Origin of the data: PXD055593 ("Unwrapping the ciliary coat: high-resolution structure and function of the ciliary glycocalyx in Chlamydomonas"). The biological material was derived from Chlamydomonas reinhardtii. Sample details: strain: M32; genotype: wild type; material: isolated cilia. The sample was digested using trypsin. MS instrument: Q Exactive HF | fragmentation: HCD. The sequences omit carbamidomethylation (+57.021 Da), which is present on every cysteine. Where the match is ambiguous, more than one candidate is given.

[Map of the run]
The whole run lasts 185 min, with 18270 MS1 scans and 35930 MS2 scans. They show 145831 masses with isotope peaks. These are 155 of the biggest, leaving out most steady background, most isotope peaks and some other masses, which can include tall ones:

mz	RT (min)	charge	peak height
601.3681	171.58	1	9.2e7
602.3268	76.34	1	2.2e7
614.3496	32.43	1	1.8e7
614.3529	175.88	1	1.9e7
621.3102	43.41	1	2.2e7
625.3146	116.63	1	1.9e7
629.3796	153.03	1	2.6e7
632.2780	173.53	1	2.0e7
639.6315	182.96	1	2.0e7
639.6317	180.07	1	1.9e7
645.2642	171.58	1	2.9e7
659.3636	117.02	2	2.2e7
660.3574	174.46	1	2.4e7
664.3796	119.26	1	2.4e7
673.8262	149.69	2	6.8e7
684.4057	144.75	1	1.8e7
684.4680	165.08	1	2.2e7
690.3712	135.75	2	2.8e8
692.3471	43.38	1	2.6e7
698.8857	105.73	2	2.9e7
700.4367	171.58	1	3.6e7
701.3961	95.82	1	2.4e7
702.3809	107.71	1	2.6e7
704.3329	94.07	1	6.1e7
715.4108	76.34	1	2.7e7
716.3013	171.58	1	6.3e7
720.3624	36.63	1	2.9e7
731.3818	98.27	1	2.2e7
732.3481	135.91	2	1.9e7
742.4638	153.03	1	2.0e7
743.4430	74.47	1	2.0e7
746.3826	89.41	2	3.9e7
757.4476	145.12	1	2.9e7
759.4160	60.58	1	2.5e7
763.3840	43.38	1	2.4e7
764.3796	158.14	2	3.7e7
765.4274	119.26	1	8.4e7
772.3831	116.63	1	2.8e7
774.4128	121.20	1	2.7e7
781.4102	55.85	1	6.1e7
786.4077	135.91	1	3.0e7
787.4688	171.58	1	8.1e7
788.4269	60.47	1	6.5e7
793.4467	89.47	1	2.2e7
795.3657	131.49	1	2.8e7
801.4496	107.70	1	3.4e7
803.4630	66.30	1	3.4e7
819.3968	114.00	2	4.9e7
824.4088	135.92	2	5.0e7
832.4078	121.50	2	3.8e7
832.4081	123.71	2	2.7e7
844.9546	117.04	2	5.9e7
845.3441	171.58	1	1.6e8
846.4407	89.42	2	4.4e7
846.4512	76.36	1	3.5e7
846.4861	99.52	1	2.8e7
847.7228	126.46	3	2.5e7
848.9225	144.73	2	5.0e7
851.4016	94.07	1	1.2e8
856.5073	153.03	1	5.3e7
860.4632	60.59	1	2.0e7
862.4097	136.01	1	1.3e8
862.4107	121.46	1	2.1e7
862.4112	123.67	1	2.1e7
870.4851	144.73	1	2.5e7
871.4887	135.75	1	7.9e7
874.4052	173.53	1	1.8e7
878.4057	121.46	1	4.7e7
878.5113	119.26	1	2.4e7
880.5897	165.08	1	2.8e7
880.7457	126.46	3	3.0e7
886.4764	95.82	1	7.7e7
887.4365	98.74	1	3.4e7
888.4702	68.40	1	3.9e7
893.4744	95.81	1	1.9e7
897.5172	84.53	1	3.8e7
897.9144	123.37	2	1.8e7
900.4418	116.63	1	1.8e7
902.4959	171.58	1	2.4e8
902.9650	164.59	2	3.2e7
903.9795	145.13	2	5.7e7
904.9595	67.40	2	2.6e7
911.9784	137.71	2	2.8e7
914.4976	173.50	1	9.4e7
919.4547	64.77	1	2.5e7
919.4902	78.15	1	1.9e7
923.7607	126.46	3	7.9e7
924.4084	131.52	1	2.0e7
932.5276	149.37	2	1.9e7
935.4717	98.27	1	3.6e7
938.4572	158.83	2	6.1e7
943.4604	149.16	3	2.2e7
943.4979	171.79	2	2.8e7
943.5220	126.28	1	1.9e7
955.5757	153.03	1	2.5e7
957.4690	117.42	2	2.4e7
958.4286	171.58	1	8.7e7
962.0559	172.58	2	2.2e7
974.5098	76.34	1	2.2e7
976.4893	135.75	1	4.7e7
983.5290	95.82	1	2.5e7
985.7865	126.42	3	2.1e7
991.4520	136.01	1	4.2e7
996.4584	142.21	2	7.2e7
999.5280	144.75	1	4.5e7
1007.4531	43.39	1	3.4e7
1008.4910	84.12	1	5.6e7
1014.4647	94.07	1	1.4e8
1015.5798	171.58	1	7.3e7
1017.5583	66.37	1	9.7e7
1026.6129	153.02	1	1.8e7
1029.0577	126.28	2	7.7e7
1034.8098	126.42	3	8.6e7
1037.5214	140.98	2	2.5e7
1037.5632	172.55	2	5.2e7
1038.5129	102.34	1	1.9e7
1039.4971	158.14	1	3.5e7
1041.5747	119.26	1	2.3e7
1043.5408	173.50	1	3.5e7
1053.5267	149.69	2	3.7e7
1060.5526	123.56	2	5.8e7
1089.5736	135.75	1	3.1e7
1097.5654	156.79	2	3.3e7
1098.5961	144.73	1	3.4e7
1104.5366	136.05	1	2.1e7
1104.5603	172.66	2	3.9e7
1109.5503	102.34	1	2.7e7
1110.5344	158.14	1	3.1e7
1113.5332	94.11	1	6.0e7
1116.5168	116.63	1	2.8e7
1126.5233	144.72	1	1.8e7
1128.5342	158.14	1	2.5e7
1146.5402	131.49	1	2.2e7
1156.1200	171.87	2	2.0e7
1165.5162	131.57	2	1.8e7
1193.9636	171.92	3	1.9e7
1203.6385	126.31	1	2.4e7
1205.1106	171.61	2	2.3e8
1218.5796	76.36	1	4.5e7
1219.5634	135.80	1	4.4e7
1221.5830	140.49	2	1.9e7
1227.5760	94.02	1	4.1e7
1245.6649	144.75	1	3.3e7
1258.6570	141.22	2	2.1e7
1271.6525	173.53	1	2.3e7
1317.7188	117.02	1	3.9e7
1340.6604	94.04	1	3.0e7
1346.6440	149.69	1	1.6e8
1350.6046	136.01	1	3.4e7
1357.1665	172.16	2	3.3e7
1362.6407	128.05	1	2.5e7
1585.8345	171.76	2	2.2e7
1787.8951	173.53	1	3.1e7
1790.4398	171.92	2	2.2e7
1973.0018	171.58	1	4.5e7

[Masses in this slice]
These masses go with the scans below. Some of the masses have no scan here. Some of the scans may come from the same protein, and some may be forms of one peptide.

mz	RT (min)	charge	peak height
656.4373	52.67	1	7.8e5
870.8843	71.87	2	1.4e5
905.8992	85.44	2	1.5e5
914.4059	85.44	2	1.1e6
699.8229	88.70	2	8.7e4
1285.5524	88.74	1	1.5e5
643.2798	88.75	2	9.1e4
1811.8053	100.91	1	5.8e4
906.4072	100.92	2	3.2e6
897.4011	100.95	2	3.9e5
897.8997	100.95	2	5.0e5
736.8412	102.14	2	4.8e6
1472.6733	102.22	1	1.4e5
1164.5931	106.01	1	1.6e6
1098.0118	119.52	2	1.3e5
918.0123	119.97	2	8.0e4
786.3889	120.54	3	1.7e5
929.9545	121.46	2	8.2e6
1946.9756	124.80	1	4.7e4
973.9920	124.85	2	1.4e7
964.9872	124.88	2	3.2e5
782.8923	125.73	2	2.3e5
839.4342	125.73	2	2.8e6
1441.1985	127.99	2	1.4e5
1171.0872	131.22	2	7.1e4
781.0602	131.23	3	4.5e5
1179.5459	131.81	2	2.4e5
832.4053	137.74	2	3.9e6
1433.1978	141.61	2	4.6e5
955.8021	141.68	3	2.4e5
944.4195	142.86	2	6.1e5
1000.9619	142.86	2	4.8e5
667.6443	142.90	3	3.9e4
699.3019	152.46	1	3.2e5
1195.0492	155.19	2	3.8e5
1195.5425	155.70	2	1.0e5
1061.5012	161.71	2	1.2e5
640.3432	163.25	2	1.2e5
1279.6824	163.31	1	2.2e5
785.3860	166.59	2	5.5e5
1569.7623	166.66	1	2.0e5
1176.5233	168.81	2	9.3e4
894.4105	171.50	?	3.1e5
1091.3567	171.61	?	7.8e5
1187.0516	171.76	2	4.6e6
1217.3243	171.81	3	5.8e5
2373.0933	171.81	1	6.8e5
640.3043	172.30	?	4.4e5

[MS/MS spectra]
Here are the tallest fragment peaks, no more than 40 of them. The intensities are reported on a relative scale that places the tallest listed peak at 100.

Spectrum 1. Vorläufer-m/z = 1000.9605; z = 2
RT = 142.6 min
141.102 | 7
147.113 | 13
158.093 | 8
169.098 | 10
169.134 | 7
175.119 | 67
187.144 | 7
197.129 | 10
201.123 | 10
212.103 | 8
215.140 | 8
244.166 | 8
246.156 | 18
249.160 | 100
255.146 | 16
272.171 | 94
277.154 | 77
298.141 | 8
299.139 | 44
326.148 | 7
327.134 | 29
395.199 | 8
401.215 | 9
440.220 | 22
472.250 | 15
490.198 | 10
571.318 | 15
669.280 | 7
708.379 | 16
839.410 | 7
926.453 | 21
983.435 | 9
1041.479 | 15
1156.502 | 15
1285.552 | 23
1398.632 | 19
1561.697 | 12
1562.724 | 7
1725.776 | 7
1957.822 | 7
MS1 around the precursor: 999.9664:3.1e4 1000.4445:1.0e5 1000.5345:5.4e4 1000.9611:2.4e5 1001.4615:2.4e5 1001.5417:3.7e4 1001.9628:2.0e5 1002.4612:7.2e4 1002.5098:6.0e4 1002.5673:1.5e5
First choice: LYYYLEDDSMHVAEPR
Reliability: 0.99
Peak annotations: y1-NH3 at 158.093 | y1 at 175.119 | a2 at 249.160 | y2-NH3 at 255.146 | y2 at 272.171 | b2 at 277.154 | int(AEP) at 298.141 | int(YY-CO) at 299.139 | int(YY) at 327.134 | y3 at 401.215 | b3 at 440.220 | y4 at 472.250 | int(YYY) at 490.198 | y5 at 571.318 | y6 at 708.379 | y8 at 926.453 | y9 at 1041.479 | y10 at 1156.502 | y11 at 1285.552 | y12 at 1398.632 | y13 at 1561.697

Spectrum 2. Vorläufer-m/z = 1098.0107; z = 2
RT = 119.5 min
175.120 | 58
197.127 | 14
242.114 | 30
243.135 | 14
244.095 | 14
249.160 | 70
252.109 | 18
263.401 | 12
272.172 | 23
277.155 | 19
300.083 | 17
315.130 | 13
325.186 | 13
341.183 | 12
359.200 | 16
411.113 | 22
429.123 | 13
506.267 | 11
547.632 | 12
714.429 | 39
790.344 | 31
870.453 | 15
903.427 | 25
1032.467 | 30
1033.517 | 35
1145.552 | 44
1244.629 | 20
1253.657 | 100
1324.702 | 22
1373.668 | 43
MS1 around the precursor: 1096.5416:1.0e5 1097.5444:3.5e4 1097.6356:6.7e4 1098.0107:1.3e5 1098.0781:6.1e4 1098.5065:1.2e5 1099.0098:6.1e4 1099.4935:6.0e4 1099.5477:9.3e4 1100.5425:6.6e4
First choice: YLEDDSVEVLEINENNSGR
Reliability: 0.90
Peak annotations: y1 at 175.120 | int(LE) at 243.135 | int(NE) at 244.095 | a2 at 249.160 | b2 at 277.155 | y7 at 790.344 | y8 at 903.427 | y9 at 1032.467 | y10 at 1145.552 | y11 at 1244.629 | y12 at 1373.668

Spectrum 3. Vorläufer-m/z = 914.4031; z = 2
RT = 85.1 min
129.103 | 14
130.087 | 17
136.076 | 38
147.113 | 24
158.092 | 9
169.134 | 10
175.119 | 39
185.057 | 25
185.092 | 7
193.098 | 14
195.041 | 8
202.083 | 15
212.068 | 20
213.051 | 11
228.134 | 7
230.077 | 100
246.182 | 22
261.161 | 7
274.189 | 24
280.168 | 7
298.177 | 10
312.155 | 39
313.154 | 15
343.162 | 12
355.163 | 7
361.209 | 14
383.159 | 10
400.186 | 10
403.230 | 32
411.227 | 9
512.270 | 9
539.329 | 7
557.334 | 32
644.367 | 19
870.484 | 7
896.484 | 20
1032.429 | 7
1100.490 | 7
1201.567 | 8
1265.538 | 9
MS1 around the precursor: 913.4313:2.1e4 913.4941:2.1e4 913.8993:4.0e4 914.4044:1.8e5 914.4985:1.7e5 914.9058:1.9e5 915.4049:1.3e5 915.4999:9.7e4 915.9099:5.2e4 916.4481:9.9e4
First choice: DNLGYTDEEM(ox)SPVDVK
Reliability: 0.99
Peak annotations: y1-H2O at 129.103 | y1-NH3 at 130.087 | imm. Y at 136.076 | y1 at 147.113 | int(SP) at 185.092 | a2 at 202.083 | b2-H2O at 212.068 | b2-NH3 at 213.051 | int(NL) at 228.134 | b2 at 230.077 | y2 at 246.182 | int(PVD) at 312.155 | b3 at 343.162 | y3 at 361.209 | b4-NH3 at 383.159 | b4 at 400.186 | int(PVDV) at 411.227 | y5-H2O at 539.329 | y5 at 557.334 | y6 at 644.367 | y11-CH4SO at 1201.567 | y11 at 1265.538

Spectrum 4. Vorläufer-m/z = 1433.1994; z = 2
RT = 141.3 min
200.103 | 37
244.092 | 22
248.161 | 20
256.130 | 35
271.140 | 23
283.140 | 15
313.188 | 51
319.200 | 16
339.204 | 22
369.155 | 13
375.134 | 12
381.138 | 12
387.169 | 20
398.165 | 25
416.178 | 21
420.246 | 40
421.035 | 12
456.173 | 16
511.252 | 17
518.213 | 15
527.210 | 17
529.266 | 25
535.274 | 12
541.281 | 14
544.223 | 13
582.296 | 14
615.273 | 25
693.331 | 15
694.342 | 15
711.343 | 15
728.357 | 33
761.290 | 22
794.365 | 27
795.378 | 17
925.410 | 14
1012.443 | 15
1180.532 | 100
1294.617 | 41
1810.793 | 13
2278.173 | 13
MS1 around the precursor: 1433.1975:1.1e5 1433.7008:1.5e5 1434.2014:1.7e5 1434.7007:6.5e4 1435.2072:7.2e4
First choice: IAQATDGALASGAMGTGVLPASMMQDTATK
Reliability: 0.90
Peak annotations: int(AQ) at 200.103 | int(QD) at 244.092 | y2 at 248.161 | int(PAS) at 256.130 | int(AQA) at 271.140 | b3 at 313.188 | y3 at 319.200 | int(MQD) at 375.134 | int(PASM) at 387.169 | int(QATD) at 416.178 | y4 at 420.246 | int(PASMM) at 518.213 | y5 at 535.274 | b6-H2O at 582.296 | b8 at 728.357 | y7 at 794.365 | y16-H2O(2+) at 795.378 | y8 at 925.410 | y9 at 1012.443 | y11 at 1180.532

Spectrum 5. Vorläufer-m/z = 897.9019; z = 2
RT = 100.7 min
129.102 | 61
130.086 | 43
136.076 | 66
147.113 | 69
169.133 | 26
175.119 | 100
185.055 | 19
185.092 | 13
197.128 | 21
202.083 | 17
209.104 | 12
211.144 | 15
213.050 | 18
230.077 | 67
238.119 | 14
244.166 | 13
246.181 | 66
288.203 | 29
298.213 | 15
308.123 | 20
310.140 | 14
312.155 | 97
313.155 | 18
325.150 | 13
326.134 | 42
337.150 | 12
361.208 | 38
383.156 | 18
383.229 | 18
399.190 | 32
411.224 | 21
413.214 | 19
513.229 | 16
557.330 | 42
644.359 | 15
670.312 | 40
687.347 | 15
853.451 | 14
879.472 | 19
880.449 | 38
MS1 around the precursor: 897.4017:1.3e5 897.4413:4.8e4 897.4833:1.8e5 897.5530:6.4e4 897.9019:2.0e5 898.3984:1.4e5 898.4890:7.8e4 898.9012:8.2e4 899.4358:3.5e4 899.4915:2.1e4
Relative to scan 3, the neutral mass is about 33.00 Da lighter. The peaks in common include that scan's y1, y2, y3, y5 and y6.
First choice: DN(-nh3)LGYTDEEMSPVDVK
Reliability: 0.50
Peak annotations: y1-H2O at 129.102 | y1-NH3 at 130.086 | imm. Y at 136.076 | y1 at 147.113 | a2 at 185.055 | b2 at 213.050 | y2 at 246.181 | b3-H2O at 308.123 | int(PVD) at 312.155 | b3 at 326.134 | y3 at 361.208 | b4 at 383.156 | int(SPVD) at 399.190 | int(PVDV) at 411.224 | y5 at 557.330 | y6 at 644.359

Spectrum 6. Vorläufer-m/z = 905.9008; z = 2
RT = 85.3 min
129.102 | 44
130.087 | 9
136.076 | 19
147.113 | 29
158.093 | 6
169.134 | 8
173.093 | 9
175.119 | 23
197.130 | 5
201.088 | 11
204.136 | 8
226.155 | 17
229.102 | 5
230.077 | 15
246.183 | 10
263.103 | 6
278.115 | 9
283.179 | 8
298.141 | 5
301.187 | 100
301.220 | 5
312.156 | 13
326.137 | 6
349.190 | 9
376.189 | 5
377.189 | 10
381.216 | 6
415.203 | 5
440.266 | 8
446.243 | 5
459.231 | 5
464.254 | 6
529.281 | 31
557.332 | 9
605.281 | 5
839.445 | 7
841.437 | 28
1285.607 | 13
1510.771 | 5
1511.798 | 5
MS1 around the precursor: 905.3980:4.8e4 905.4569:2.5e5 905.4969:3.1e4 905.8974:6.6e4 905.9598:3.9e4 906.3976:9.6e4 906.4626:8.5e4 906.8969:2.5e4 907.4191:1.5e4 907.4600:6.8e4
First choice: unassigned

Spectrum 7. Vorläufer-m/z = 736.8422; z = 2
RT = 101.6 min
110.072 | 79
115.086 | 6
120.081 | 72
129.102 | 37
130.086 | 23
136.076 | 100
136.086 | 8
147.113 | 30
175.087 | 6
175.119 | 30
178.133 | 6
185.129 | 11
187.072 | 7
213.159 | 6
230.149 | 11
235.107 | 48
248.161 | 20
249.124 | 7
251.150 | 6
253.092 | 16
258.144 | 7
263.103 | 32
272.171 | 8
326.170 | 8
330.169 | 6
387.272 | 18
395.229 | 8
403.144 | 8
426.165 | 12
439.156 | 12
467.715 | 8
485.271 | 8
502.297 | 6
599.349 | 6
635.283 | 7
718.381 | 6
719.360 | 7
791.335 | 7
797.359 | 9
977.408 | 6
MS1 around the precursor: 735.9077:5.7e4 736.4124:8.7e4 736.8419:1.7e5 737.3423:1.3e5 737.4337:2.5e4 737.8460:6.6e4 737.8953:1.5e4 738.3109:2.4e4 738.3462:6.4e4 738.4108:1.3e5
First choice: DFYLHDADTFTK
Reliability: 0.99
Peak annotations: imm. H at 110.072 | imm. F at 120.081 | y1-H2O at 129.102 | y1-NH3 at 130.086 | imm. Y at 136.076 | y1 at 147.113 | int(DA) at 187.072 | y2-H2O at 230.149 | a2 at 235.107 | y2 at 248.161 | int(TF) at 249.124 | int(LH) at 251.150 | int(HD) at 253.092 | b2 at 263.103 | y3 at 395.229 | int(DADT) at 403.144 | b3 at 426.165 | int(HDAD) at 439.156 | y8(2+) at 467.715 | b6 at 791.335 | y7 at 797.359 | b8 at 977.408

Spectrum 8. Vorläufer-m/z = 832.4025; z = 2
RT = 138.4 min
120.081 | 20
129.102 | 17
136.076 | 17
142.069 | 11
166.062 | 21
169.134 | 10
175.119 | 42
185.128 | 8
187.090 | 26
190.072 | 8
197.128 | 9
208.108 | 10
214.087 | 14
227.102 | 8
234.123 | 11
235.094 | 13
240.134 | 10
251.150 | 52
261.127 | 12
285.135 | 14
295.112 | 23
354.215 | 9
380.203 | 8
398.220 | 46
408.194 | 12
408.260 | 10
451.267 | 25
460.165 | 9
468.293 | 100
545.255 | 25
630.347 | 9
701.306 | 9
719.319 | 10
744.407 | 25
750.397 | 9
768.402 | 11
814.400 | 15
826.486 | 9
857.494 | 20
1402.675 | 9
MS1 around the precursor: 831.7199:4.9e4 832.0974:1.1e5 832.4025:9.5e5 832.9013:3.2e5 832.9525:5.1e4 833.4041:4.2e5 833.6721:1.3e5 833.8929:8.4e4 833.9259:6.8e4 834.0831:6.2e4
First choice: MMDDSNLIFEPPVR
Reliability: 0.75
Peak annotations: imm. F at 120.081 | y1 at 175.119 | a2 at 235.094 | y3-NH3 at 354.215 | y4-NH3 at 451.267 | y4 at 468.293 | y6 at 744.407 | y7 at 857.494

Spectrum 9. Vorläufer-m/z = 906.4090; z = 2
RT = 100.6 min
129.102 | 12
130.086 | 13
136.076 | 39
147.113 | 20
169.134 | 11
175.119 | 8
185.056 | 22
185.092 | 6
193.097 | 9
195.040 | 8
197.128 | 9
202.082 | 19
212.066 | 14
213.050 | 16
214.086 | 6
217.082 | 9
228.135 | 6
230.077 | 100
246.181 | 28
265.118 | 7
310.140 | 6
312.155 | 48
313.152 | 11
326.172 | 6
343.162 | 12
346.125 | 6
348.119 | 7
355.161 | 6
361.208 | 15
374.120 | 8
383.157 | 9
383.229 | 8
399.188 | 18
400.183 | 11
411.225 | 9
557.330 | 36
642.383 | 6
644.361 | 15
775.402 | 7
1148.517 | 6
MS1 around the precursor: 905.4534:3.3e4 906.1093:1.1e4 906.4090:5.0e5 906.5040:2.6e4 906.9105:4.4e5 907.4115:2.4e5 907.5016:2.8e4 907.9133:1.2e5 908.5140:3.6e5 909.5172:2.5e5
Against scan 3, the neutral mass is about 15.99 Da lighter. Shared peaks include scan 3's b2, b3, b4, y1, y2, y3, y5 and y6.
First choice: DNLGYTDEEMSPVDVK
Reliability: 0.99
Peak annotations: y1-H2O at 129.102 | y1-NH3 at 130.086 | imm. Y at 136.076 | y1 at 147.113 | int(PV-CO) at 169.134 | int(SP) at 185.092 | int(PV) at 197.128 | a2 at 202.082 | b2-H2O at 212.066 | b2-NH3 at 213.050 | int(TD) at 217.082 | int(NL) at 228.135 | b2 at 230.077 | y2 at 246.181 | int(YT) at 265.118 | int(PVD) at 312.155 | b3 at 343.162 | int(TDE) at 346.125 | y3 at 361.208 | int(DEE) at 374.120 | b4-NH3 at 383.157 | int(SPVD) at 399.188 | b4 at 400.183 | int(PVDV) at 411.225 | y5 at 557.330 | y6 at 644.361 | y7 at 775.402 | y10 at 1148.517

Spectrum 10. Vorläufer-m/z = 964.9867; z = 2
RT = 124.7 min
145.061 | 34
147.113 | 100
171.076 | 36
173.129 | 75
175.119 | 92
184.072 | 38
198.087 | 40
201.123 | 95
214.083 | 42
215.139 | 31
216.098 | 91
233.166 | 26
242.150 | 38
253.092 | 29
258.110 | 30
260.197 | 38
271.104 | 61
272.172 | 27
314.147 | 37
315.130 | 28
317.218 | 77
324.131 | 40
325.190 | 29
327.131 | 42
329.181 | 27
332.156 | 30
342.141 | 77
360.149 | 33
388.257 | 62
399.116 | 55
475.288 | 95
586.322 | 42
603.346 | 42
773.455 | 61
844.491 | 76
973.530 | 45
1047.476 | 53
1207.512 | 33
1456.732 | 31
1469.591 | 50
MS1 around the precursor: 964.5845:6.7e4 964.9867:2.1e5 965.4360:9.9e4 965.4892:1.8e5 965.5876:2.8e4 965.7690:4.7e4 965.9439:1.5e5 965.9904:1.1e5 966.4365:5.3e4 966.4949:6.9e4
First choice: SGSGALT(-h2o)GDDLEAGLQSAGLK
Reliability: 0.20
Close rivals: SGSGALTGD(-h2o)DLEAGLQSAGLK (confidence 0.20); SGSGALTGDD(-h2o)LEAGLQSAGLK (confidence 0.20); SGS(-h2o)GALTGDDLEAGLQSAGLK (confidence 0.20)
The site of the modification is ambiguous.
Peak annotations (best match): b2 at 145.061 | y1 at 147.113 | int(QS-H2O) at 198.087 | b3-H2O at 214.083 | int(QS) at 216.098 | int(LQ) at 242.150 | int(EAG) at 258.110 | y2 at 260.197 | b4-H2O at 271.104 | y3 at 317.218 | int(GALT(-h2o)) at 325.190 | int(LQS) at 329.181 | a5 at 332.156 | b5-H2O at 342.141 | b5 at 360.149 | y4 at 388.257 | y5 at 475.288 | y6-NH3 at 586.322 | y6 at 603.346 | y8 at 773.455 | y9 at 844.491 | y10 at 973.530 | y15 at 1456.732

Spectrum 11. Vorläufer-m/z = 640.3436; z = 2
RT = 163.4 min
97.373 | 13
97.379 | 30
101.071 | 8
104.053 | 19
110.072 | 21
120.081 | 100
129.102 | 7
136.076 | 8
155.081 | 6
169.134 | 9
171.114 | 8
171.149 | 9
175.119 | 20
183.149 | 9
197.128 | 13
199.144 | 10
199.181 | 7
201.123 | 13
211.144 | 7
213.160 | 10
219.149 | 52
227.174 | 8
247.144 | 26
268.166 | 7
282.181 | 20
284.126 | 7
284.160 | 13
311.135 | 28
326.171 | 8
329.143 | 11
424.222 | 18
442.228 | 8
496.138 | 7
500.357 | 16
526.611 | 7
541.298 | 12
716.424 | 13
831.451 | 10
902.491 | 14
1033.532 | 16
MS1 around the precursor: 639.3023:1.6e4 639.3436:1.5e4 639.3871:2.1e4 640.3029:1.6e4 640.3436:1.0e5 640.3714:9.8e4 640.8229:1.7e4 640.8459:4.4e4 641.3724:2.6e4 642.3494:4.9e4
First choice: FVMADTDVLIR
Reliability: 0.99
Peak annotations: imm. M at 104.053 | imm. F at 120.081 | y1 at 175.119 | int(LI-CO) at 199.181 | int(VL) at 213.160 | a2 at 219.149 | int(LI) at 227.174 | b2 at 247.144 | y4 at 500.357 | y6 at 716.424 | y7 at 831.451 | y8 at 902.491 | y9 at 1033.532

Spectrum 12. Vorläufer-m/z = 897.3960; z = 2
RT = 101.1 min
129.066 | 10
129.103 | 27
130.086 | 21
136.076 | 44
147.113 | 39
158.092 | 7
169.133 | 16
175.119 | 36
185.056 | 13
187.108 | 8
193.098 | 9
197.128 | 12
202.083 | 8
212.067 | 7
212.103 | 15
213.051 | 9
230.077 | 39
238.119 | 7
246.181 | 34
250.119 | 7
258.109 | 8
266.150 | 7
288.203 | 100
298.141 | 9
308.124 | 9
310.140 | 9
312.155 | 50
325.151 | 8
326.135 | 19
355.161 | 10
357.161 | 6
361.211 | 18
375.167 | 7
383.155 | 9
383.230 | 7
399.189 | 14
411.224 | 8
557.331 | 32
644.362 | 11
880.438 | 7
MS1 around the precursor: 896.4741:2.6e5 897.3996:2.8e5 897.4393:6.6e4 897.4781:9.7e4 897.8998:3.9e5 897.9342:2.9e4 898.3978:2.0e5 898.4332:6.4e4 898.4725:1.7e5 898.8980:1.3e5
First choice: DNLGYTD(-h2o)EEMSPVDVK
Reliability: 0.10
Close rivals: DNLGYT(-h2o)DEEMSPVDVK (confidence 0.10); DNLGYTDE(-h2o)EMSPVDVK (confidence 0.10); DNLGYTDEE(-h2o)MSPVDVK (confidence 0.10)
The site of the modification is ambiguous.
Peak annotations (best match): y1-H2O at 129.103 | y1-NH3 at 130.086 | imm. Y at 136.076 | y1 at 147.113 | int(PV-CO) at 169.133 | int(PV) at 197.128 | a2 at 202.083 | b2-H2O at 212.067 | b2-NH3 at 213.051 | b2 at 230.077 | y2 at 246.181 | int(PVD) at 312.155 | b3-H2O at 325.151 | b3-NH3 at 326.135 | y3 at 361.211 | b4-NH3 at 383.155 | int(SPVD) at 399.189 | int(PVDV) at 411.224 | y5 at 557.331 | y6 at 644.362

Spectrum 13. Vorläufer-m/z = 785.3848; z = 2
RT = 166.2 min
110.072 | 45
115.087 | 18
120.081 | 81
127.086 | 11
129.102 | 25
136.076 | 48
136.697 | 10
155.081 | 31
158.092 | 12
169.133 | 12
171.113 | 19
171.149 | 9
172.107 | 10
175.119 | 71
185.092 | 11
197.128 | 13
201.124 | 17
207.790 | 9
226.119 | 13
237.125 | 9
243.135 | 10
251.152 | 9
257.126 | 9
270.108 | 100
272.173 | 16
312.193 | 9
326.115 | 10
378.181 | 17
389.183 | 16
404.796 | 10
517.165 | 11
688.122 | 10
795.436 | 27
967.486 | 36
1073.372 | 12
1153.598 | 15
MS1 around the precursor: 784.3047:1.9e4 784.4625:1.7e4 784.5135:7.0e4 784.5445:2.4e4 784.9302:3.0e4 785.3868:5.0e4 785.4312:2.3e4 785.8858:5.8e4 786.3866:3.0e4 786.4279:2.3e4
First choice: PGDFSVGDTVSIYGR
Reliability: 0.90
Peak annotations: imm. F at 120.081 | a2 at 127.086 | imm. Y at 136.076 | b2 at 155.081 | y1-NH3 at 158.092 | y1 at 175.119 | int(TV) at 201.124 | b3 at 270.108 | y3-NH3 at 378.181 | y7 at 795.436 | y9 at 967.486

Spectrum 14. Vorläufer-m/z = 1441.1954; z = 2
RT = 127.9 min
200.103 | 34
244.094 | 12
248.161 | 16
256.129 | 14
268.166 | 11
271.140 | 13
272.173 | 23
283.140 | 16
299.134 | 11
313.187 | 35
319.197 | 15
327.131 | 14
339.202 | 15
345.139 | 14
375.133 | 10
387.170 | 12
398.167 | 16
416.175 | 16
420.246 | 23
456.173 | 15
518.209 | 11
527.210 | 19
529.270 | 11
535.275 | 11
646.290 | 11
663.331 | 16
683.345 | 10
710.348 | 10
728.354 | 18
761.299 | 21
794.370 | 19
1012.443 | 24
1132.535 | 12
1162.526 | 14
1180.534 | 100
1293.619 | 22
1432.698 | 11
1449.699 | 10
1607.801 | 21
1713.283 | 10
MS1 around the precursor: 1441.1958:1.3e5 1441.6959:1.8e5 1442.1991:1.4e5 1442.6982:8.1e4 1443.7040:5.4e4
Compared with scan 4, this peptide measures about 15.99 Da heavier. Recurring here: scan 4's b8, y2, y3, y4, y5, y7, y9 and y11.
First choice: IAQATDGALASGAM(ox)GTGVLPASMMQDTATK
Reliability: 0.90
Peak annotations: int(AQ) at 200.103 | int(QD) at 244.094 | y2 at 248.161 | int(PAS) at 256.129 | int(AQA) at 271.140 | b3 at 313.187 | y3 at 319.197 | int(QDT-H2O) at 327.131 | int(QDT) at 345.139 | int(MQD) at 375.133 | int(PASM) at 387.170 | int(QATD) at 416.175 | y4 at 420.246 | int(PASMM) at 518.209 | y5 at 535.275 | y6 at 663.331 | b8-H2O at 710.348 | b8 at 728.354 | y7 at 794.370 | y9 at 1012.443 | y24-H2O(2+) at 1132.535 | y11-H2O at 1162.526 | y11 at 1180.534 | y12 at 1293.619 | y14 at 1449.699

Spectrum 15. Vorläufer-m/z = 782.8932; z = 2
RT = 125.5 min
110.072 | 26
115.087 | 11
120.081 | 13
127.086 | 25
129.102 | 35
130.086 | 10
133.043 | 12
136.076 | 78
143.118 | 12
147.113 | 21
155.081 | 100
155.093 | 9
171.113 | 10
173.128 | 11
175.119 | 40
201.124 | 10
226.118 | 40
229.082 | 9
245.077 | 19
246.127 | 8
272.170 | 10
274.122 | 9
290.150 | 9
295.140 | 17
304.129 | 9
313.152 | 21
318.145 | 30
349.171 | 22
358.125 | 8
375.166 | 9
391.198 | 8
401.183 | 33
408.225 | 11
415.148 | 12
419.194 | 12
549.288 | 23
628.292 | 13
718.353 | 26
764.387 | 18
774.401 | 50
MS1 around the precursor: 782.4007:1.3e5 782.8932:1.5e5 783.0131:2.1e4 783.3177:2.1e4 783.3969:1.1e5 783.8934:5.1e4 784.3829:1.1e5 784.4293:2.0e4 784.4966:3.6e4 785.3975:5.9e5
First choice: PGYTVCLPQSLSDK
Reliability: 0.99
Peak annotations: a2 at 127.086 | y1-H2O at 129.102 | y1-NH3 at 130.086 | imm. C(cam) at 133.043 | imm. Y at 136.076 | y1 at 147.113 | b2 at 155.081 | int(TV-CO) at 173.128 | int(TV) at 201.124 | int(PQ) at 226.118 | int(CL-CO) at 246.127 | int(CL) at 274.122 | a3 at 290.150 | int(PQS-H2O) at 295.140 | int(PQS) at 313.152 | b3 at 318.145 | y3 at 349.171 | a4 at 391.198 | b4-H2O at 401.183 | b4 at 419.194 | y5 at 549.288 | int(PQSLSD) at 628.292 | y7 at 774.401

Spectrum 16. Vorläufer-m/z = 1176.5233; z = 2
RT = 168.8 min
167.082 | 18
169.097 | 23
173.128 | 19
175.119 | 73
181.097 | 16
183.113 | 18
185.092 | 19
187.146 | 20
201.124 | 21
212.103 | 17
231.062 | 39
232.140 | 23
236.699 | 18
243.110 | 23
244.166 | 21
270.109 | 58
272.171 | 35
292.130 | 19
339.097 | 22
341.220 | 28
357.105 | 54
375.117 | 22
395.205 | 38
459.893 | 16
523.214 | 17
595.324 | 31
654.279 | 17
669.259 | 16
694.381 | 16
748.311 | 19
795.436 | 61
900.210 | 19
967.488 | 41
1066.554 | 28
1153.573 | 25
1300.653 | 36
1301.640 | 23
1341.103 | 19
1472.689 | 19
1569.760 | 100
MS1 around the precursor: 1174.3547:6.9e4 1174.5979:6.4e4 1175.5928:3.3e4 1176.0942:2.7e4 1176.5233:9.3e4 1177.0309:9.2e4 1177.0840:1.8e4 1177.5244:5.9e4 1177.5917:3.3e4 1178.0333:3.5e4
Relative to scan 13, this peptide measures about 782.28 Da heavier. The peaks in common include that scan's y1, y7 and y9.
First choice: DDGSFFNPGDFSVGDTVSIYGR
Reliability: 0.99
Peak annotations: int(TV-CO) at 173.128 | y1 at 175.119 | int(TV-H2O) at 183.113 | int(TV) at 201.124 | int(NP) at 212.103 | b2 at 231.062 | y2 at 232.140 | int(PGD) at 270.109 | int(GSF) at 292.130 | b4-H2O at 357.105 | b4 at 375.117 | y3 at 395.205 | y5 at 595.324 | b6 at 669.259 | y6 at 694.381 | y7 at 795.436 | y9 at 967.488 | y10 at 1066.554 | y11 at 1153.573 | y12 at 1300.653 | y14 at 1472.689 | y15 at 1569.760

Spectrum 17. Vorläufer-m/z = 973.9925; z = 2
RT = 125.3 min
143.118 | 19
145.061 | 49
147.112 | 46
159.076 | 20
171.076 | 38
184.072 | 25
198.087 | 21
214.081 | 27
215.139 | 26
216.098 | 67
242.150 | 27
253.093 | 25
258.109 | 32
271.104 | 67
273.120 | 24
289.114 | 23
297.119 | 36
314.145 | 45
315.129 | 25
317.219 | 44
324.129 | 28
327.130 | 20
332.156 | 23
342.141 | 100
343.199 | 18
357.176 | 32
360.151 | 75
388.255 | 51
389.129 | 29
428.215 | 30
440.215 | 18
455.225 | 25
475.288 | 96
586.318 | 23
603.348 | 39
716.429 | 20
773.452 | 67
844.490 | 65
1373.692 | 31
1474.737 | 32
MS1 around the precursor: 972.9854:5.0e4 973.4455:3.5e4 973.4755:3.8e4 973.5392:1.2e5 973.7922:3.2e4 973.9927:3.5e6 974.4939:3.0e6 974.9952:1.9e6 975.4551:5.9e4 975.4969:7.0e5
First choice: SGSGALTGDDLEAGLQSAGLK
Reliability: 0.99
Peak annotations: b2 at 145.061 | y1 at 147.112 | int(TG) at 159.076 | int(QS-H2O) at 198.087 | b3-H2O at 214.081 | int(LT) at 215.139 | int(QS) at 216.098 | int(LQ) at 242.150 | int(EAG) at 258.109 | b4-H2O at 271.104 | int(GSGA) at 273.120 | b4 at 289.114 | y3 at 317.219 | a5 at 332.156 | b5-H2O at 342.141 | int(GALT) at 343.199 | b5 at 360.151 | y4 at 388.255 | int(TGDD) at 389.129 | b6-H2O at 455.225 | y5 at 475.288 | y6-NH3 at 586.318 | y6 at 603.348 | y7 at 716.429 | y8 at 773.452 | y9 at 844.490 | y14 at 1373.692 | y15 at 1474.737

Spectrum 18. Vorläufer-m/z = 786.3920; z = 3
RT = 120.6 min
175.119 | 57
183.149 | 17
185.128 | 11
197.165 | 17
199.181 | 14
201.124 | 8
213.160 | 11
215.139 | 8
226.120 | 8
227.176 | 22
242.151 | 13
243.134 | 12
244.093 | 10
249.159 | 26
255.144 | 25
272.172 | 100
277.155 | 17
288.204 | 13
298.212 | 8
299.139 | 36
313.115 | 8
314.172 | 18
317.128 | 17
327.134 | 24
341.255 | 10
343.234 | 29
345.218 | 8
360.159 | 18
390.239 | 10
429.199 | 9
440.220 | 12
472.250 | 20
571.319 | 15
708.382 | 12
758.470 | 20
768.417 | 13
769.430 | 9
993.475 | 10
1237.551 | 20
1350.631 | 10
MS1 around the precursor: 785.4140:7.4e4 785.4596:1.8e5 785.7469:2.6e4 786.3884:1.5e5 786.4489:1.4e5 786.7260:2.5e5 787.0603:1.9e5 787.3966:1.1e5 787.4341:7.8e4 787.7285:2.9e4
Against scan 1, the neutral mass is about 356.25 Da heavier. Recurring here: scan 1's y1, y2, y4, y5 and y6.
First choice: KVILYYYLEDDSM(ox)HVAEPR
Reliability: 0.90
Peak annotations: y1 at 175.119 | y2-NH3 at 255.144 | y2 at 272.172 | y5-H2O(2+) at 277.155 | b3 at 341.255 | int(ILY) at 390.239 | int(LYY) at 440.220 | y4 at 472.250 | y5 at 571.319 | y6 at 708.382 | y9-CH4SO at 993.475 | y11-CH4SO at 1237.551 | y12-CH4SO at 1350.631

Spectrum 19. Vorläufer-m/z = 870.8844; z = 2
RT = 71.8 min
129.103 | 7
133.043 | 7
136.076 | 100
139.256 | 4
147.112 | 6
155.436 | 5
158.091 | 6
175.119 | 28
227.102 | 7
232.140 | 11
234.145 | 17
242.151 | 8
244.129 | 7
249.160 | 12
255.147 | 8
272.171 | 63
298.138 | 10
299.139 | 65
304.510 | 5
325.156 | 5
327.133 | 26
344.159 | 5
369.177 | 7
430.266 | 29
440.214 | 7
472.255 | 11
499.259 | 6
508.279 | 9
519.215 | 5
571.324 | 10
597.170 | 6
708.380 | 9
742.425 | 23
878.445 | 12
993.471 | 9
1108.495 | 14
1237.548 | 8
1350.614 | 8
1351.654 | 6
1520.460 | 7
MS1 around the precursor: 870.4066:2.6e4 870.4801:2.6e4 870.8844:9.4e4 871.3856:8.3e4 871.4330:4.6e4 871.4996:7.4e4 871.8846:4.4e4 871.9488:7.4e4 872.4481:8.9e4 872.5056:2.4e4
Against scan 18, the neutral mass is about 616.40 Da lighter. Recurring here: scan 18's y1, y2, y4, y5 and y6.
First choice: YYLEDDSM(ox)HVAEPR
Reliability: 0.99
Peak annotations: imm. Y at 136.076 | y1-NH3 at 158.091 | y1 at 175.119 | int(EP) at 227.102 | y2-NH3 at 255.147 | y2 at 272.171 | int(AEP) at 298.138 | a2 at 299.139 | b2 at 327.133 | b3 at 440.214 | y4 at 472.255 | y5 at 571.324 | y6 at 708.380 | y8-CH4SO at 878.445 | y9-CH4SO at 993.471 | y10-CH4SO at 1108.495 | y11-CH4SO at 1237.548

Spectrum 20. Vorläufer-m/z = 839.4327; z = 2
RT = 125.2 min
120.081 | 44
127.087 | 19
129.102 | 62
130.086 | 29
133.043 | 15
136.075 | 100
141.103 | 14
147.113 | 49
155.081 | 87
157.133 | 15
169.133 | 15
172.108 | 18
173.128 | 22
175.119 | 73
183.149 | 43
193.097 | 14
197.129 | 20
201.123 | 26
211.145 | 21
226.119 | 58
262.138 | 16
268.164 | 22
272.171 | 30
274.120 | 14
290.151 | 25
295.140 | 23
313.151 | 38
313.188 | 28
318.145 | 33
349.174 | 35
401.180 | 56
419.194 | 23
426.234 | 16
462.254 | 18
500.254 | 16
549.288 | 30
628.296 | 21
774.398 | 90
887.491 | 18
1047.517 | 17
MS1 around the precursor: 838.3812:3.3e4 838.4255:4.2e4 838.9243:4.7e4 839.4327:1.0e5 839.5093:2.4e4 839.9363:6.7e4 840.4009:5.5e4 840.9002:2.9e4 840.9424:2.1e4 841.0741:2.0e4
Compared with scan 15, this peptide measures about 113.08 Da heavier. The two peak together, so the shorter may have broken off the longer in the ion source. Recurring here: scan 15's y1, y3, y5 and y7. Shifted by that mass: scan 15's b2 to 268.164 (b3 here).
First choice: LPGYTVCLPQSLSDK
Reliability: 0.99
Peak annotations: y1-H2O at 129.102 | y1-NH3 at 130.086 | imm. C(cam) at 133.043 | imm. Y at 136.075 | y1 at 147.113 | a2 at 183.149 | b2 at 211.145 | y2 at 262.138 | b3 at 268.164 | int(PQS-H2O) at 295.140 | int(PQS) at 313.151 | int(PGY) at 318.145 | y3 at 349.174 | int(PGYT) at 419.194 | int(LPQS) at 426.234 | y4 at 462.254 | y5 at 549.288 | int(PQSLSD) at 628.296 | y7 at 774.398 | y8 at 887.491 | y9 at 1047.517

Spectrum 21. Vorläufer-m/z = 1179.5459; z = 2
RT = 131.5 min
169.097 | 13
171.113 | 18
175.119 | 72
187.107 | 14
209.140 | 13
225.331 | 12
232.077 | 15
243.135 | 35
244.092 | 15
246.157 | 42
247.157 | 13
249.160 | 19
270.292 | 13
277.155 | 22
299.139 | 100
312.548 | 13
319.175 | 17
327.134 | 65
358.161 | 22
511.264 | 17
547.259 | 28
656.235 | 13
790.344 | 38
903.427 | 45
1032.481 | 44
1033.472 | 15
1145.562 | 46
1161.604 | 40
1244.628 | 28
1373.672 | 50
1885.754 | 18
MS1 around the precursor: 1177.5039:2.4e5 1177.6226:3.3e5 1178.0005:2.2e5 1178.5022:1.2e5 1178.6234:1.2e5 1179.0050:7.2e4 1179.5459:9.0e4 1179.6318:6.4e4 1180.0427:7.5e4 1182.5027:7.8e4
Relative to scan 2, the neutral mass is about 163.07 Da heavier. Recurring here: that scan's y1, y7, y8, y9, y10, y11 and y12.
First choice: YYLEDDSVEVLEINENNSGR
Reliability: 0.99
Peak annotations: int(SV-H2O) at 169.097 | y1 at 175.119 | int(SV) at 187.107 | int(LE) at 243.135 | int(NE) at 244.092 | int(YL-CO) at 249.160 | int(YL) at 277.155 | a2 at 299.139 | y3 at 319.175 | b2 at 327.134 | int(LED) at 358.161 | y5 at 547.259 | y7 at 790.344 | y8 at 903.427 | y9 at 1032.481 | y10 at 1145.562 | y11 at 1244.628 | y12 at 1373.672

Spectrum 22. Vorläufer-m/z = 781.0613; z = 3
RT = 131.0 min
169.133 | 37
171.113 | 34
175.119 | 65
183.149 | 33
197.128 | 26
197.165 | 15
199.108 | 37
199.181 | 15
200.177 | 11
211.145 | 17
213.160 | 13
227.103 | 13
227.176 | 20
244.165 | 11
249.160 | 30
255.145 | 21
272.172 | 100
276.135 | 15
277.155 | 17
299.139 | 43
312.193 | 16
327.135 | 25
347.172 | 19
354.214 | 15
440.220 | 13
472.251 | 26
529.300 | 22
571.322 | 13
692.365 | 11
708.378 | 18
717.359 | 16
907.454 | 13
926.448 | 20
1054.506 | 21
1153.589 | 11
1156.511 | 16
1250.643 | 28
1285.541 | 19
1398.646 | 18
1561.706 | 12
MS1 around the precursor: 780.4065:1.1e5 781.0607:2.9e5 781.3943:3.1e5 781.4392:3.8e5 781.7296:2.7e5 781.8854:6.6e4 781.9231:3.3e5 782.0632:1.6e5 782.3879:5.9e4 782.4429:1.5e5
Compared with scan 18, the neutral mass is about 15.99 Da lighter. Shared peaks include scan 18's y1, y2, y4, y5 and y6.
First choice: KVILYYYLEDDSMHVAEPR
Reliability: 0.99
Peak annotations: int(VA) at 171.113 | y1 at 175.119 | int(IL-CO) at 199.181 | a2 at 200.177 | b2-NH3 at 211.145 | int(VI) at 213.160 | int(EP) at 227.103 | int(IL) at 227.176 | y2-NH3 at 255.145 | y2 at 272.172 | y5-H2O(2+) at 277.155 | int(YY-CO) at 299.139 | int(YY) at 327.135 | int(LYY) at 440.220 | y4 at 472.251 | y5 at 571.322 | y6 at 708.378 | y8 at 926.448 | y10 at 1156.511 | y11 at 1285.541 | y12 at 1398.646 | y13 at 1561.706
Another precursor seems to contribute: TPLPVFGGTYGPEVK (2+), giving b2 at 199.108 | b3 at 312.193 | y5 at 529.300 | y6 at 692.365 | y9 at 907.454 | y11 at 1153.589 | y12 at 1250.643

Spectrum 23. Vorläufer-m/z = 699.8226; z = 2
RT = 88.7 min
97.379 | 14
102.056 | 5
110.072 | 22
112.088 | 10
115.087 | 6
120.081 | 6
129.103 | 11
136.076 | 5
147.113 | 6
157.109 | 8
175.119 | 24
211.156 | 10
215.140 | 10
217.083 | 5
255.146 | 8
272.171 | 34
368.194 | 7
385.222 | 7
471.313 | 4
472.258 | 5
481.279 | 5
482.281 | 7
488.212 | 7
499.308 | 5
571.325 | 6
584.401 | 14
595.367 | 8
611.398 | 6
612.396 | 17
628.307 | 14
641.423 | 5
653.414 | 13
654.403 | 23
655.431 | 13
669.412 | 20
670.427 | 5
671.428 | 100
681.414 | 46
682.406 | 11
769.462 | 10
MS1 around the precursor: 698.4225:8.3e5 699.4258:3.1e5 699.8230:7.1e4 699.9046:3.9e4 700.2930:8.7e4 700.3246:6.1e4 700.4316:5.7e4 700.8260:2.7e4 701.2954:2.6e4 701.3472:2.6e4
Against scan 1, this peptide measures about 602.28 Da lighter. Recurring here: scan 1's y1, y2, y4 and y5.
First choice: LEDDSMHVAEPR
Reliability: 0.70
Peak annotations: imm. E at 102.056 | imm. H at 110.072 | imm. R-NH3 at 112.088 | y1-H2O at 157.109 | y1 at 175.119 | a2 at 215.140 | y2-NH3 at 255.146 | y2 at 272.171 | y4 at 472.258 | y5 at 571.325

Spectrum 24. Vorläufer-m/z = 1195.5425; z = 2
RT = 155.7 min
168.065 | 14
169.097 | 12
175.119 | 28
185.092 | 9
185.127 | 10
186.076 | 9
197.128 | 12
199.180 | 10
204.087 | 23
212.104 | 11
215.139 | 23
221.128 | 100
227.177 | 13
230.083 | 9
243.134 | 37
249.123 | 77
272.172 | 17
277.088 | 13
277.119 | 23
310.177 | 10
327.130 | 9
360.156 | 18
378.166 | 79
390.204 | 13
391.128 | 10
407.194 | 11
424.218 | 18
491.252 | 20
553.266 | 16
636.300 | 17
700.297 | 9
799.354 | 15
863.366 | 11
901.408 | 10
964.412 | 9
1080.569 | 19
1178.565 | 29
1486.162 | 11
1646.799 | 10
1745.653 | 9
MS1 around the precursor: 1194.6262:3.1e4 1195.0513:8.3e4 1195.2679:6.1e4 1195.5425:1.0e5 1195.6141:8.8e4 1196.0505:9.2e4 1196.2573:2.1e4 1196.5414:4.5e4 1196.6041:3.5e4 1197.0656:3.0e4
First choice: TFELLEADEYTLTYM(ox)ENYK with an M+1 precursor
Reliability: 0.99
Peak annotations: int(TL-H2O) at 197.128 | int(LL-CO) at 199.180 | int(TL) at 215.139 | a2 at 221.128 | int(LL) at 227.177 | int(EL) at 243.134 | b2 at 249.123 | int(M(ox)E) at 277.088 | int(FE) at 277.119 | y2 at 310.177 | b3-H2O at 360.156 | b3 at 378.166 | int(FEL) at 390.204 | int(M(ox)EN) at 391.128 | y3-NH3 at 407.194 | y3 at 424.218 | b4 at 491.252 | y4 at 553.266 | y5-CH4SO at 636.300 | y5 at 700.297 | y6 at 863.366 | y7 at 964.412

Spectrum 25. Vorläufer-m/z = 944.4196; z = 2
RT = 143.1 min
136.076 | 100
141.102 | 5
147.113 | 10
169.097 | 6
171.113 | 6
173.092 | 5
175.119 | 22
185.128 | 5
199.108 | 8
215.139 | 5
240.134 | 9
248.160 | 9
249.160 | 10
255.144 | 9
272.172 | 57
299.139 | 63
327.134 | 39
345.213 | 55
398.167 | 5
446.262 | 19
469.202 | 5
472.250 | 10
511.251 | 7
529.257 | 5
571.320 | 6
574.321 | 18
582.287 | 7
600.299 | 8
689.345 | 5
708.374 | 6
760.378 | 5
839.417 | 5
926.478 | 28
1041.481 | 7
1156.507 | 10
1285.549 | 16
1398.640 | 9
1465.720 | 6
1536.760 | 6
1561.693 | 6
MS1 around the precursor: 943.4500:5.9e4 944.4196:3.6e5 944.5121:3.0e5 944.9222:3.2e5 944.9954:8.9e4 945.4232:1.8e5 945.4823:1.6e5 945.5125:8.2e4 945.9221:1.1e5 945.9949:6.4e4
Compared with scan 1, this peptide measures about 113.08 Da lighter. The two peak together, so the shorter may have broken off the longer in the ion source. Recurring here: that scan's y4, y5, y6, y9, y10, y11, y12 and y13. Shifted by that mass: that scan's b3 to 327.134 (b2 here).
First choice: YYYLEDDSMHVAEPR
Reliability: 0.99
Peak annotations: imm. Y at 136.076 | int(VA) at 171.113 | y1 at 175.119 | y2-NH3 at 255.144 | y2 at 272.172 | a2 at 299.139 | b2 at 327.134 | y4 at 472.250 | y5 at 571.320 | y6 at 708.374 | y7 at 839.417 | y9 at 1041.481 | y10 at 1156.507 | y11 at 1285.549 | y12 at 1398.640 | y13 at 1561.693

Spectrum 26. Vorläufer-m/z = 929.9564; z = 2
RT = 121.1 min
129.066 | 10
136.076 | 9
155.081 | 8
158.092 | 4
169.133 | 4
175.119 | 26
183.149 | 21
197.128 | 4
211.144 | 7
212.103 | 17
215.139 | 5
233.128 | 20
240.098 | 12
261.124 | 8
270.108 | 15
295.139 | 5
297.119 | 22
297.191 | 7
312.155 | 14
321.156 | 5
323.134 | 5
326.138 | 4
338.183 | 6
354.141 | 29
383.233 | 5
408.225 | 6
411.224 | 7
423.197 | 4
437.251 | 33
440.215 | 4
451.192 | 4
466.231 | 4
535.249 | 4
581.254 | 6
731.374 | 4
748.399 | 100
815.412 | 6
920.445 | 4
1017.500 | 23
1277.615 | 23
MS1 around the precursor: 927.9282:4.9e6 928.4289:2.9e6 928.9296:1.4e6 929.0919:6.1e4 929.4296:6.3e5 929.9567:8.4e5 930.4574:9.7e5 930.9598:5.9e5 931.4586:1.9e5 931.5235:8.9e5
First choice: EQGGPLPYPGDPVDVYR
Reliability: 0.90
Peak annotations: imm. Y at 136.076 | int(GP) at 155.081 | y1-NH3 at 158.092 | int(PV-CO) at 169.133 | y1 at 175.119 | int(PL-CO) at 183.149 | int(PV) at 197.128 | int(PL) at 211.144 | int(GGP) at 212.103 | int(PY-CO) at 233.128 | b2-H2O at 240.098 | int(PY) at 261.124 | int(PGD) at 270.108 | b3-H2O at 297.119 | int(DPV) at 312.155 | y2-NH3 at 321.156 | y2 at 338.183 | b4-H2O at 354.141 | int(PVDV) at 411.224 | y3 at 437.251 | b5-H2O at 451.192 | int(PGDPV) at 466.231 | y4-NH3 at 535.249 | int(PGDPVD) at 581.254 | y6-NH3 at 731.374 | y6 at 748.399 | y8 at 920.445 | y9 at 1017.500 | y11 at 1277.615

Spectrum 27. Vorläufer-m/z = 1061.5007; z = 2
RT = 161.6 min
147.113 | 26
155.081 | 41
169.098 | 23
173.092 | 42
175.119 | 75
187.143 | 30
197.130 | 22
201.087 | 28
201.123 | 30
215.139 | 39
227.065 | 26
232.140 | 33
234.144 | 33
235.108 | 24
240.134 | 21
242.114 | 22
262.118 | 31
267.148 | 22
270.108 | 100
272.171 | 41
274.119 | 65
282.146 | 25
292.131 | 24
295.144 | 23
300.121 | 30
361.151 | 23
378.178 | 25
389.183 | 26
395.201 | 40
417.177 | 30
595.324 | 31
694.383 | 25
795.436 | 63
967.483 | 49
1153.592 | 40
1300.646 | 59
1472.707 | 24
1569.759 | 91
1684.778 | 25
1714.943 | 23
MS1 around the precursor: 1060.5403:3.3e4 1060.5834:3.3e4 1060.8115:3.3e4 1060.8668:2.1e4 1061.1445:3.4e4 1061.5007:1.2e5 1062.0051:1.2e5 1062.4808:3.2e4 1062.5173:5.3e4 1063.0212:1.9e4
Against scan 16, this peptide measures about 230.05 Da lighter. Recurring here: that scan's y5, y6, y7, y9, y11, y12, y14 and y15.
First choice: GSFFNPGDFSVGDTVSIYGR
Reliability: 0.99
Peak annotations: int(PG) at 155.081 | y1 at 175.119 | int(TV) at 201.123 | y2 at 232.140 | int(SF) at 235.108 | int(FN) at 262.118 | int(FF-CO) at 267.148 | int(PGD) at 270.108 | b3-H2O at 274.119 | b3 at 292.131 | int(FF) at 295.144 | y3-NH3 at 378.178 | y3 at 395.201 | int(PGDF) at 417.177 | y5 at 595.324 | y6 at 694.383 | y7 at 795.436 | y9 at 967.483 | y11 at 1153.592 | y12 at 1300.646 | y14 at 1472.707 | y15 at 1569.759

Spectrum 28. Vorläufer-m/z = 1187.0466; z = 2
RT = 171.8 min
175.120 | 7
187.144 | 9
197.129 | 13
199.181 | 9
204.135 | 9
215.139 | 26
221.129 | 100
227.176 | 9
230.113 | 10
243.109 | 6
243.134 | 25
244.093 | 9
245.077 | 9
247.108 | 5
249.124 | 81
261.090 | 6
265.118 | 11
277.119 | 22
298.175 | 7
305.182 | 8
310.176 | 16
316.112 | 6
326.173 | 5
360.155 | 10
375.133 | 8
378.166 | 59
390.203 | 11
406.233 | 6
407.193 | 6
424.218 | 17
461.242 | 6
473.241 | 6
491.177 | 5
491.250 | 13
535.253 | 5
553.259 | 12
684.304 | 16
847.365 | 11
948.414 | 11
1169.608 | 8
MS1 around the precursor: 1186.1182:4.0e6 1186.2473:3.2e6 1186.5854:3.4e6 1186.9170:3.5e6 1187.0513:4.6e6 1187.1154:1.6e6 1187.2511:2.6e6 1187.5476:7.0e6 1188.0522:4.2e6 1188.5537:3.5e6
First choice: TFELLEADEYTLTYMENYK
Reliability: 0.99
Peak annotations: int(TL-CO) at 187.144 | int(TL-H2O) at 197.129 | int(LL-CO) at 199.181 | int(TL) at 215.139 | a2 at 221.129 | int(LL) at 227.176 | int(EL) at 243.134 | int(EN) at 244.093 | int(DE) at 245.077 | int(YT-H2O) at 247.108 | b2 at 249.124 | int(ME) at 261.090 | int(YT) at 265.118 | int(FE) at 277.119 | y2 at 310.176 | int(EAD) at 316.112 | b3-H2O at 360.155 | int(MEN) at 375.133 | b3 at 378.166 | int(FEL) at 390.203 | y3-NH3 at 407.193 | y3 at 424.218 | b4-H2O at 473.241 | b4 at 491.250 | y4-H2O at 535.253 | y4 at 553.259 | y5 at 684.304 | y6 at 847.365 | y7 at 948.414

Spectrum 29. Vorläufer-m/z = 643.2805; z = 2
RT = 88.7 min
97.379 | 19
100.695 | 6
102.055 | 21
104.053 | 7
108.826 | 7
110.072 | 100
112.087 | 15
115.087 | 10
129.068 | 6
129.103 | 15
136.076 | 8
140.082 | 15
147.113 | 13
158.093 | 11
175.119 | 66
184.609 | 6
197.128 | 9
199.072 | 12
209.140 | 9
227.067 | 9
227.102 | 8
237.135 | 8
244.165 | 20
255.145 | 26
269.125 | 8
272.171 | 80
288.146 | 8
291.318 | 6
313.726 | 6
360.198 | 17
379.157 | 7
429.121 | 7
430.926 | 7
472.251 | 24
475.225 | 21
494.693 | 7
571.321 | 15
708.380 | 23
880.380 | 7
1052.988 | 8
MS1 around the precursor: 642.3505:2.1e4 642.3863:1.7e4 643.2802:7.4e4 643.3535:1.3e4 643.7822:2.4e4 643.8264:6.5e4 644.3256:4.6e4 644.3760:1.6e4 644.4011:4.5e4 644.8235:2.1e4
Relative to scan 25, this peptide measures about 602.28 Da lighter. Recurring here: that scan's y1, y2, y4, y5 and y6.
First choice: EDDSMHVAEPR
Reliability: 0.99
Peak annotations: a1 at 102.055 | imm. M at 104.053 | imm. H at 110.072 | imm. R-NH3 at 112.087 | y1-NH3 at 158.093 | y1 at 175.119 | int(HV-CO) at 209.140 | b2-H2O at 227.067 | int(EP) at 227.102 | int(HV) at 237.135 | y2-NH3 at 255.145 | y2 at 272.171 | b4-H2O at 429.121 | y4 at 472.251 | y5 at 571.321 | y6 at 708.380

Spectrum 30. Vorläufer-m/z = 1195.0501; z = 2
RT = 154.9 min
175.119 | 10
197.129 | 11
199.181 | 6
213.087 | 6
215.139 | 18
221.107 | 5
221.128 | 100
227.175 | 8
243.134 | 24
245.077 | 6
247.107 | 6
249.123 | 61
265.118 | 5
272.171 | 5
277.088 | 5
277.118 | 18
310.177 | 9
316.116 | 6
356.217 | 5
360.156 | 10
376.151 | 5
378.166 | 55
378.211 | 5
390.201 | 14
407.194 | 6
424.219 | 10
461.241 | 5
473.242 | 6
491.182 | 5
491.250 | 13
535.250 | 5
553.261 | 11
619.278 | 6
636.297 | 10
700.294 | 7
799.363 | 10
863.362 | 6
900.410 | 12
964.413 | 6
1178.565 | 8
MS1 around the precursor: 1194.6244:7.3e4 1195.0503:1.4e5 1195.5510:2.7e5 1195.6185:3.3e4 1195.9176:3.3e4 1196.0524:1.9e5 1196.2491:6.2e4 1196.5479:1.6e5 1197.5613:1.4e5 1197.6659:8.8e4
Against scan 28, the neutral mass is about 16.01 Da heavier. Recurring here: that scan's b2, b3, b4, y2, y3 and y4. Shifted by that mass: that scan's y6 to 863.362, y7 to 964.413.
First choice: TFELLEADEYTLTYM(ox)ENYK
Reliability: 0.99
Peak annotations: int(TL-H2O) at 197.129 | int(LL-CO) at 199.181 | int(TL) at 215.139 | a2 at 221.128 | int(LL) at 227.175 | int(EL) at 243.134 | int(DE) at 245.077 | int(YT-H2O) at 247.107 | b2 at 249.123 | int(YT) at 265.118 | int(M(ox)E) at 277.088 | int(FE) at 277.118 | y2 at 310.177 | int(EAD) at 316.116 | int(ELL) at 356.217 | b3-H2O at 360.156 | b3 at 378.166 | int(FEL) at 390.201 | y3-NH3 at 407.194 | y3 at 424.219 | b4-H2O at 473.242 | b4 at 491.250 | y4-H2O at 535.250 | y4 at 553.261 | y5-CH4SO at 636.297 | y5 at 700.294 | y6-CH4SO at 799.363 | y6 at 863.362 | y7-CH4SO at 900.410 | y7 at 964.413

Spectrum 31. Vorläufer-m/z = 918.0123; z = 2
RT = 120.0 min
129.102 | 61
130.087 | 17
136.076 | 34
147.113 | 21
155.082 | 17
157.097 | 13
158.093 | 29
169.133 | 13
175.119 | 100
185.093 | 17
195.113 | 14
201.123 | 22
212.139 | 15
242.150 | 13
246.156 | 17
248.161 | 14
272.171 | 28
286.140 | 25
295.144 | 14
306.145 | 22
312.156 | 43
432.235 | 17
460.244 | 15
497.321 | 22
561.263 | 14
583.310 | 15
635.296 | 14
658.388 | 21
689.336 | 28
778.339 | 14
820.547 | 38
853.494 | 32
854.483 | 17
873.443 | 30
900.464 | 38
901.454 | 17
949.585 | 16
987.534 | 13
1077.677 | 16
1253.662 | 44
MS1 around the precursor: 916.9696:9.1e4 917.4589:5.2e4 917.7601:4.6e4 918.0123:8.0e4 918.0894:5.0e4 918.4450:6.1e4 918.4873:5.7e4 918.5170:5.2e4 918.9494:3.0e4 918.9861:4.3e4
First choice: EMSPVDVKEPILPKPR
Reliability: 0.90
Peak annotations: y1-NH3 at 158.093 | y1 at 175.119 | y2 at 272.171 | int(PVD) at 312.156 | y4 at 497.321 | y7 at 820.547 | y15(2+) at 853.494 | y8 at 949.585 | y9 at 1077.677

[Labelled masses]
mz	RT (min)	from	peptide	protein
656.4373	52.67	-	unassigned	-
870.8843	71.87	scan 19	YYLEDDSM(ox)HVAEPR	RIB72 protein (Q8LKK4)
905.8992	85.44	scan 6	unassigned	-
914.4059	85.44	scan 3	DNLGYTDEEM(ox)SPVDVK	RIB72 protein (Q8LKK4)
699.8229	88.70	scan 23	LEDDSMHVAEPR (uncertain)	RIB72 protein (Q8LKK4), if the peptide is right
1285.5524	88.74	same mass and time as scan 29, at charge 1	EDDSMHVAEPR	RIB72 protein (Q8LKK4)
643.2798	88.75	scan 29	EDDSMHVAEPR	RIB72 protein (Q8LKK4)
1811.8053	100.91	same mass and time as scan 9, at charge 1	DNLGYTDEEMSPVDVK	RIB72 protein (Q8LKK4)
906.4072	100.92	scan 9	DNLGYTDEEMSPVDVK	RIB72 protein (Q8LKK4)
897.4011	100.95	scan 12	DNLGYTD(-h2o)EEMSPVDVK (only a guess)	RIB72 protein (Q8LKK4), if the peptide is right
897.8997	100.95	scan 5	DN(-nh3)LGYTDEEMSPVDVK (uncertain)	RIB72 protein (Q8LKK4), if the peptide is right
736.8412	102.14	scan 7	DFYLHDADTFTK	RIB72 protein (Q8LKK4)
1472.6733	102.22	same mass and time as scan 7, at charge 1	DFYLHDADTFTK	RIB72 protein (Q8LKK4)
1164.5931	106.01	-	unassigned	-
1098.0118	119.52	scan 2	YLEDDSVEVLEINENNSGR	RIB72 protein (Q8LKK4)
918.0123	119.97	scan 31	EMSPVDVKEPILPKPR	RIB72 protein (Q8LKK4)
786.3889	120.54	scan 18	KVILYYYLEDDSM(ox)HVAEPR	RIB72 protein (Q8LKK4)
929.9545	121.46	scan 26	EQGGPLPYPGDPVDVYR	RIB72 protein (Q8LKK4)
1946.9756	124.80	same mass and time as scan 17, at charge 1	SGSGALTGDDLEAGLQSAGLK	RIB72 protein (Q8LKK4)
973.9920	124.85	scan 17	SGSGALTGDDLEAGLQSAGLK	RIB72 protein (Q8LKK4)
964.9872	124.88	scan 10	SGSGALT(-h2o)GDDLEAGLQSAGLK (only a guess)	RIB72 protein (Q8LKK4), if the peptide is right
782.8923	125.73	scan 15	PGYTVCLPQSLSDK	RIB72 protein (Q8LKK4)
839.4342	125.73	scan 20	LPGYTVCLPQSLSDK	RIB72 protein (Q8LKK4)
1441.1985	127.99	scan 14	IAQATDGALASGAM(ox)GTGVLPASMMQDTATK	RIB72 protein (Q8LKK4)
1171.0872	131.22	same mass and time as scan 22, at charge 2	KVILYYYLEDDSMHVAEPR	RIB72 protein (Q8LKK4)
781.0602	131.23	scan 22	KVILYYYLEDDSMHVAEPR	RIB72 protein (Q8LKK4)
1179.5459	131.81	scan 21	YYLEDDSVEVLEINENNSGR	RIB72 protein (Q8LKK4)
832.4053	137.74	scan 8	MMDDSNLIFEPPVR (uncertain)	RIB72 protein (Q8LKK4), if the peptide is right
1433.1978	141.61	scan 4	IAQATDGALASGAMGTGVLPASMMQDTATK	RIB72 protein (Q8LKK4)
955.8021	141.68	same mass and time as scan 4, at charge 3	IAQATDGALASGAMGTGVLPASMMQDTATK	RIB72 protein (Q8LKK4)
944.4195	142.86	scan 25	YYYLEDDSMHVAEPR	RIB72 protein (Q8LKK4)
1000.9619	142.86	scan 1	LYYYLEDDSMHVAEPR	RIB72 protein (Q8LKK4)
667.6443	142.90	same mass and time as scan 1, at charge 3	LYYYLEDDSMHVAEPR	RIB72 protein (Q8LKK4)
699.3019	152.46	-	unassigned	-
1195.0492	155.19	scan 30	TFELLEADEYTLTYM(ox)ENYK	RIB72 protein (Q8LKK4)
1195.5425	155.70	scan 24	TFELLEADEYTLTYM(ox)ENYK with an M+1 precursor	RIB72 protein (Q8LKK4)
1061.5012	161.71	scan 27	GSFFNPGDFSVGDTVSIYGR	RIB72 protein (Q8LKK4)
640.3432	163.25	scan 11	FVMADTDVLIR	RIB72 protein (Q8LKK4)
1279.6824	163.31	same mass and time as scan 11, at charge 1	FVMADTDVLIR	RIB72 protein (Q8LKK4)
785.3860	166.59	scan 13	PGDFSVGDTVSIYGR	RIB72 protein (Q8LKK4)
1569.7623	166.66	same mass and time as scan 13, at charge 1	PGDFSVGDTVSIYGR	RIB72 protein (Q8LKK4)
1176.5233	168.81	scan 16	DDGSFFNPGDFSVGDTVSIYGR	RIB72 protein (Q8LKK4)
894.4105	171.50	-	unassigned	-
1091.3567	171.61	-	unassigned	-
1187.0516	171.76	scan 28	TFELLEADEYTLTYMENYK	RIB72 protein (Q8LKK4)
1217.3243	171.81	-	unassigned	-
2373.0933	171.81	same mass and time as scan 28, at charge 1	TFELLEADEYTLTYMENYK	RIB72 protein (Q8LKK4)
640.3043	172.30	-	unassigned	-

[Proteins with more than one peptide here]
- Scans 1, 2, 3, 4, 7, 9, 11, 13, 14, 15, 16, 17, 18, 19, 20, 21, 22, 24, 25, 26, 27, 28, 29, 30 and 31: 20 peptides of RIB72 protein (CHLRE_02g091700v5, Q8LKK4). These scans cover residues 11-25, 55-84, 118-136, 156-177, 198-214, 296-315, 365-376, 381-404, 529-547, 550-560 and 583-603 of its 635 residues. Scans 5, 8, 10, 12 and 23 may belong here too.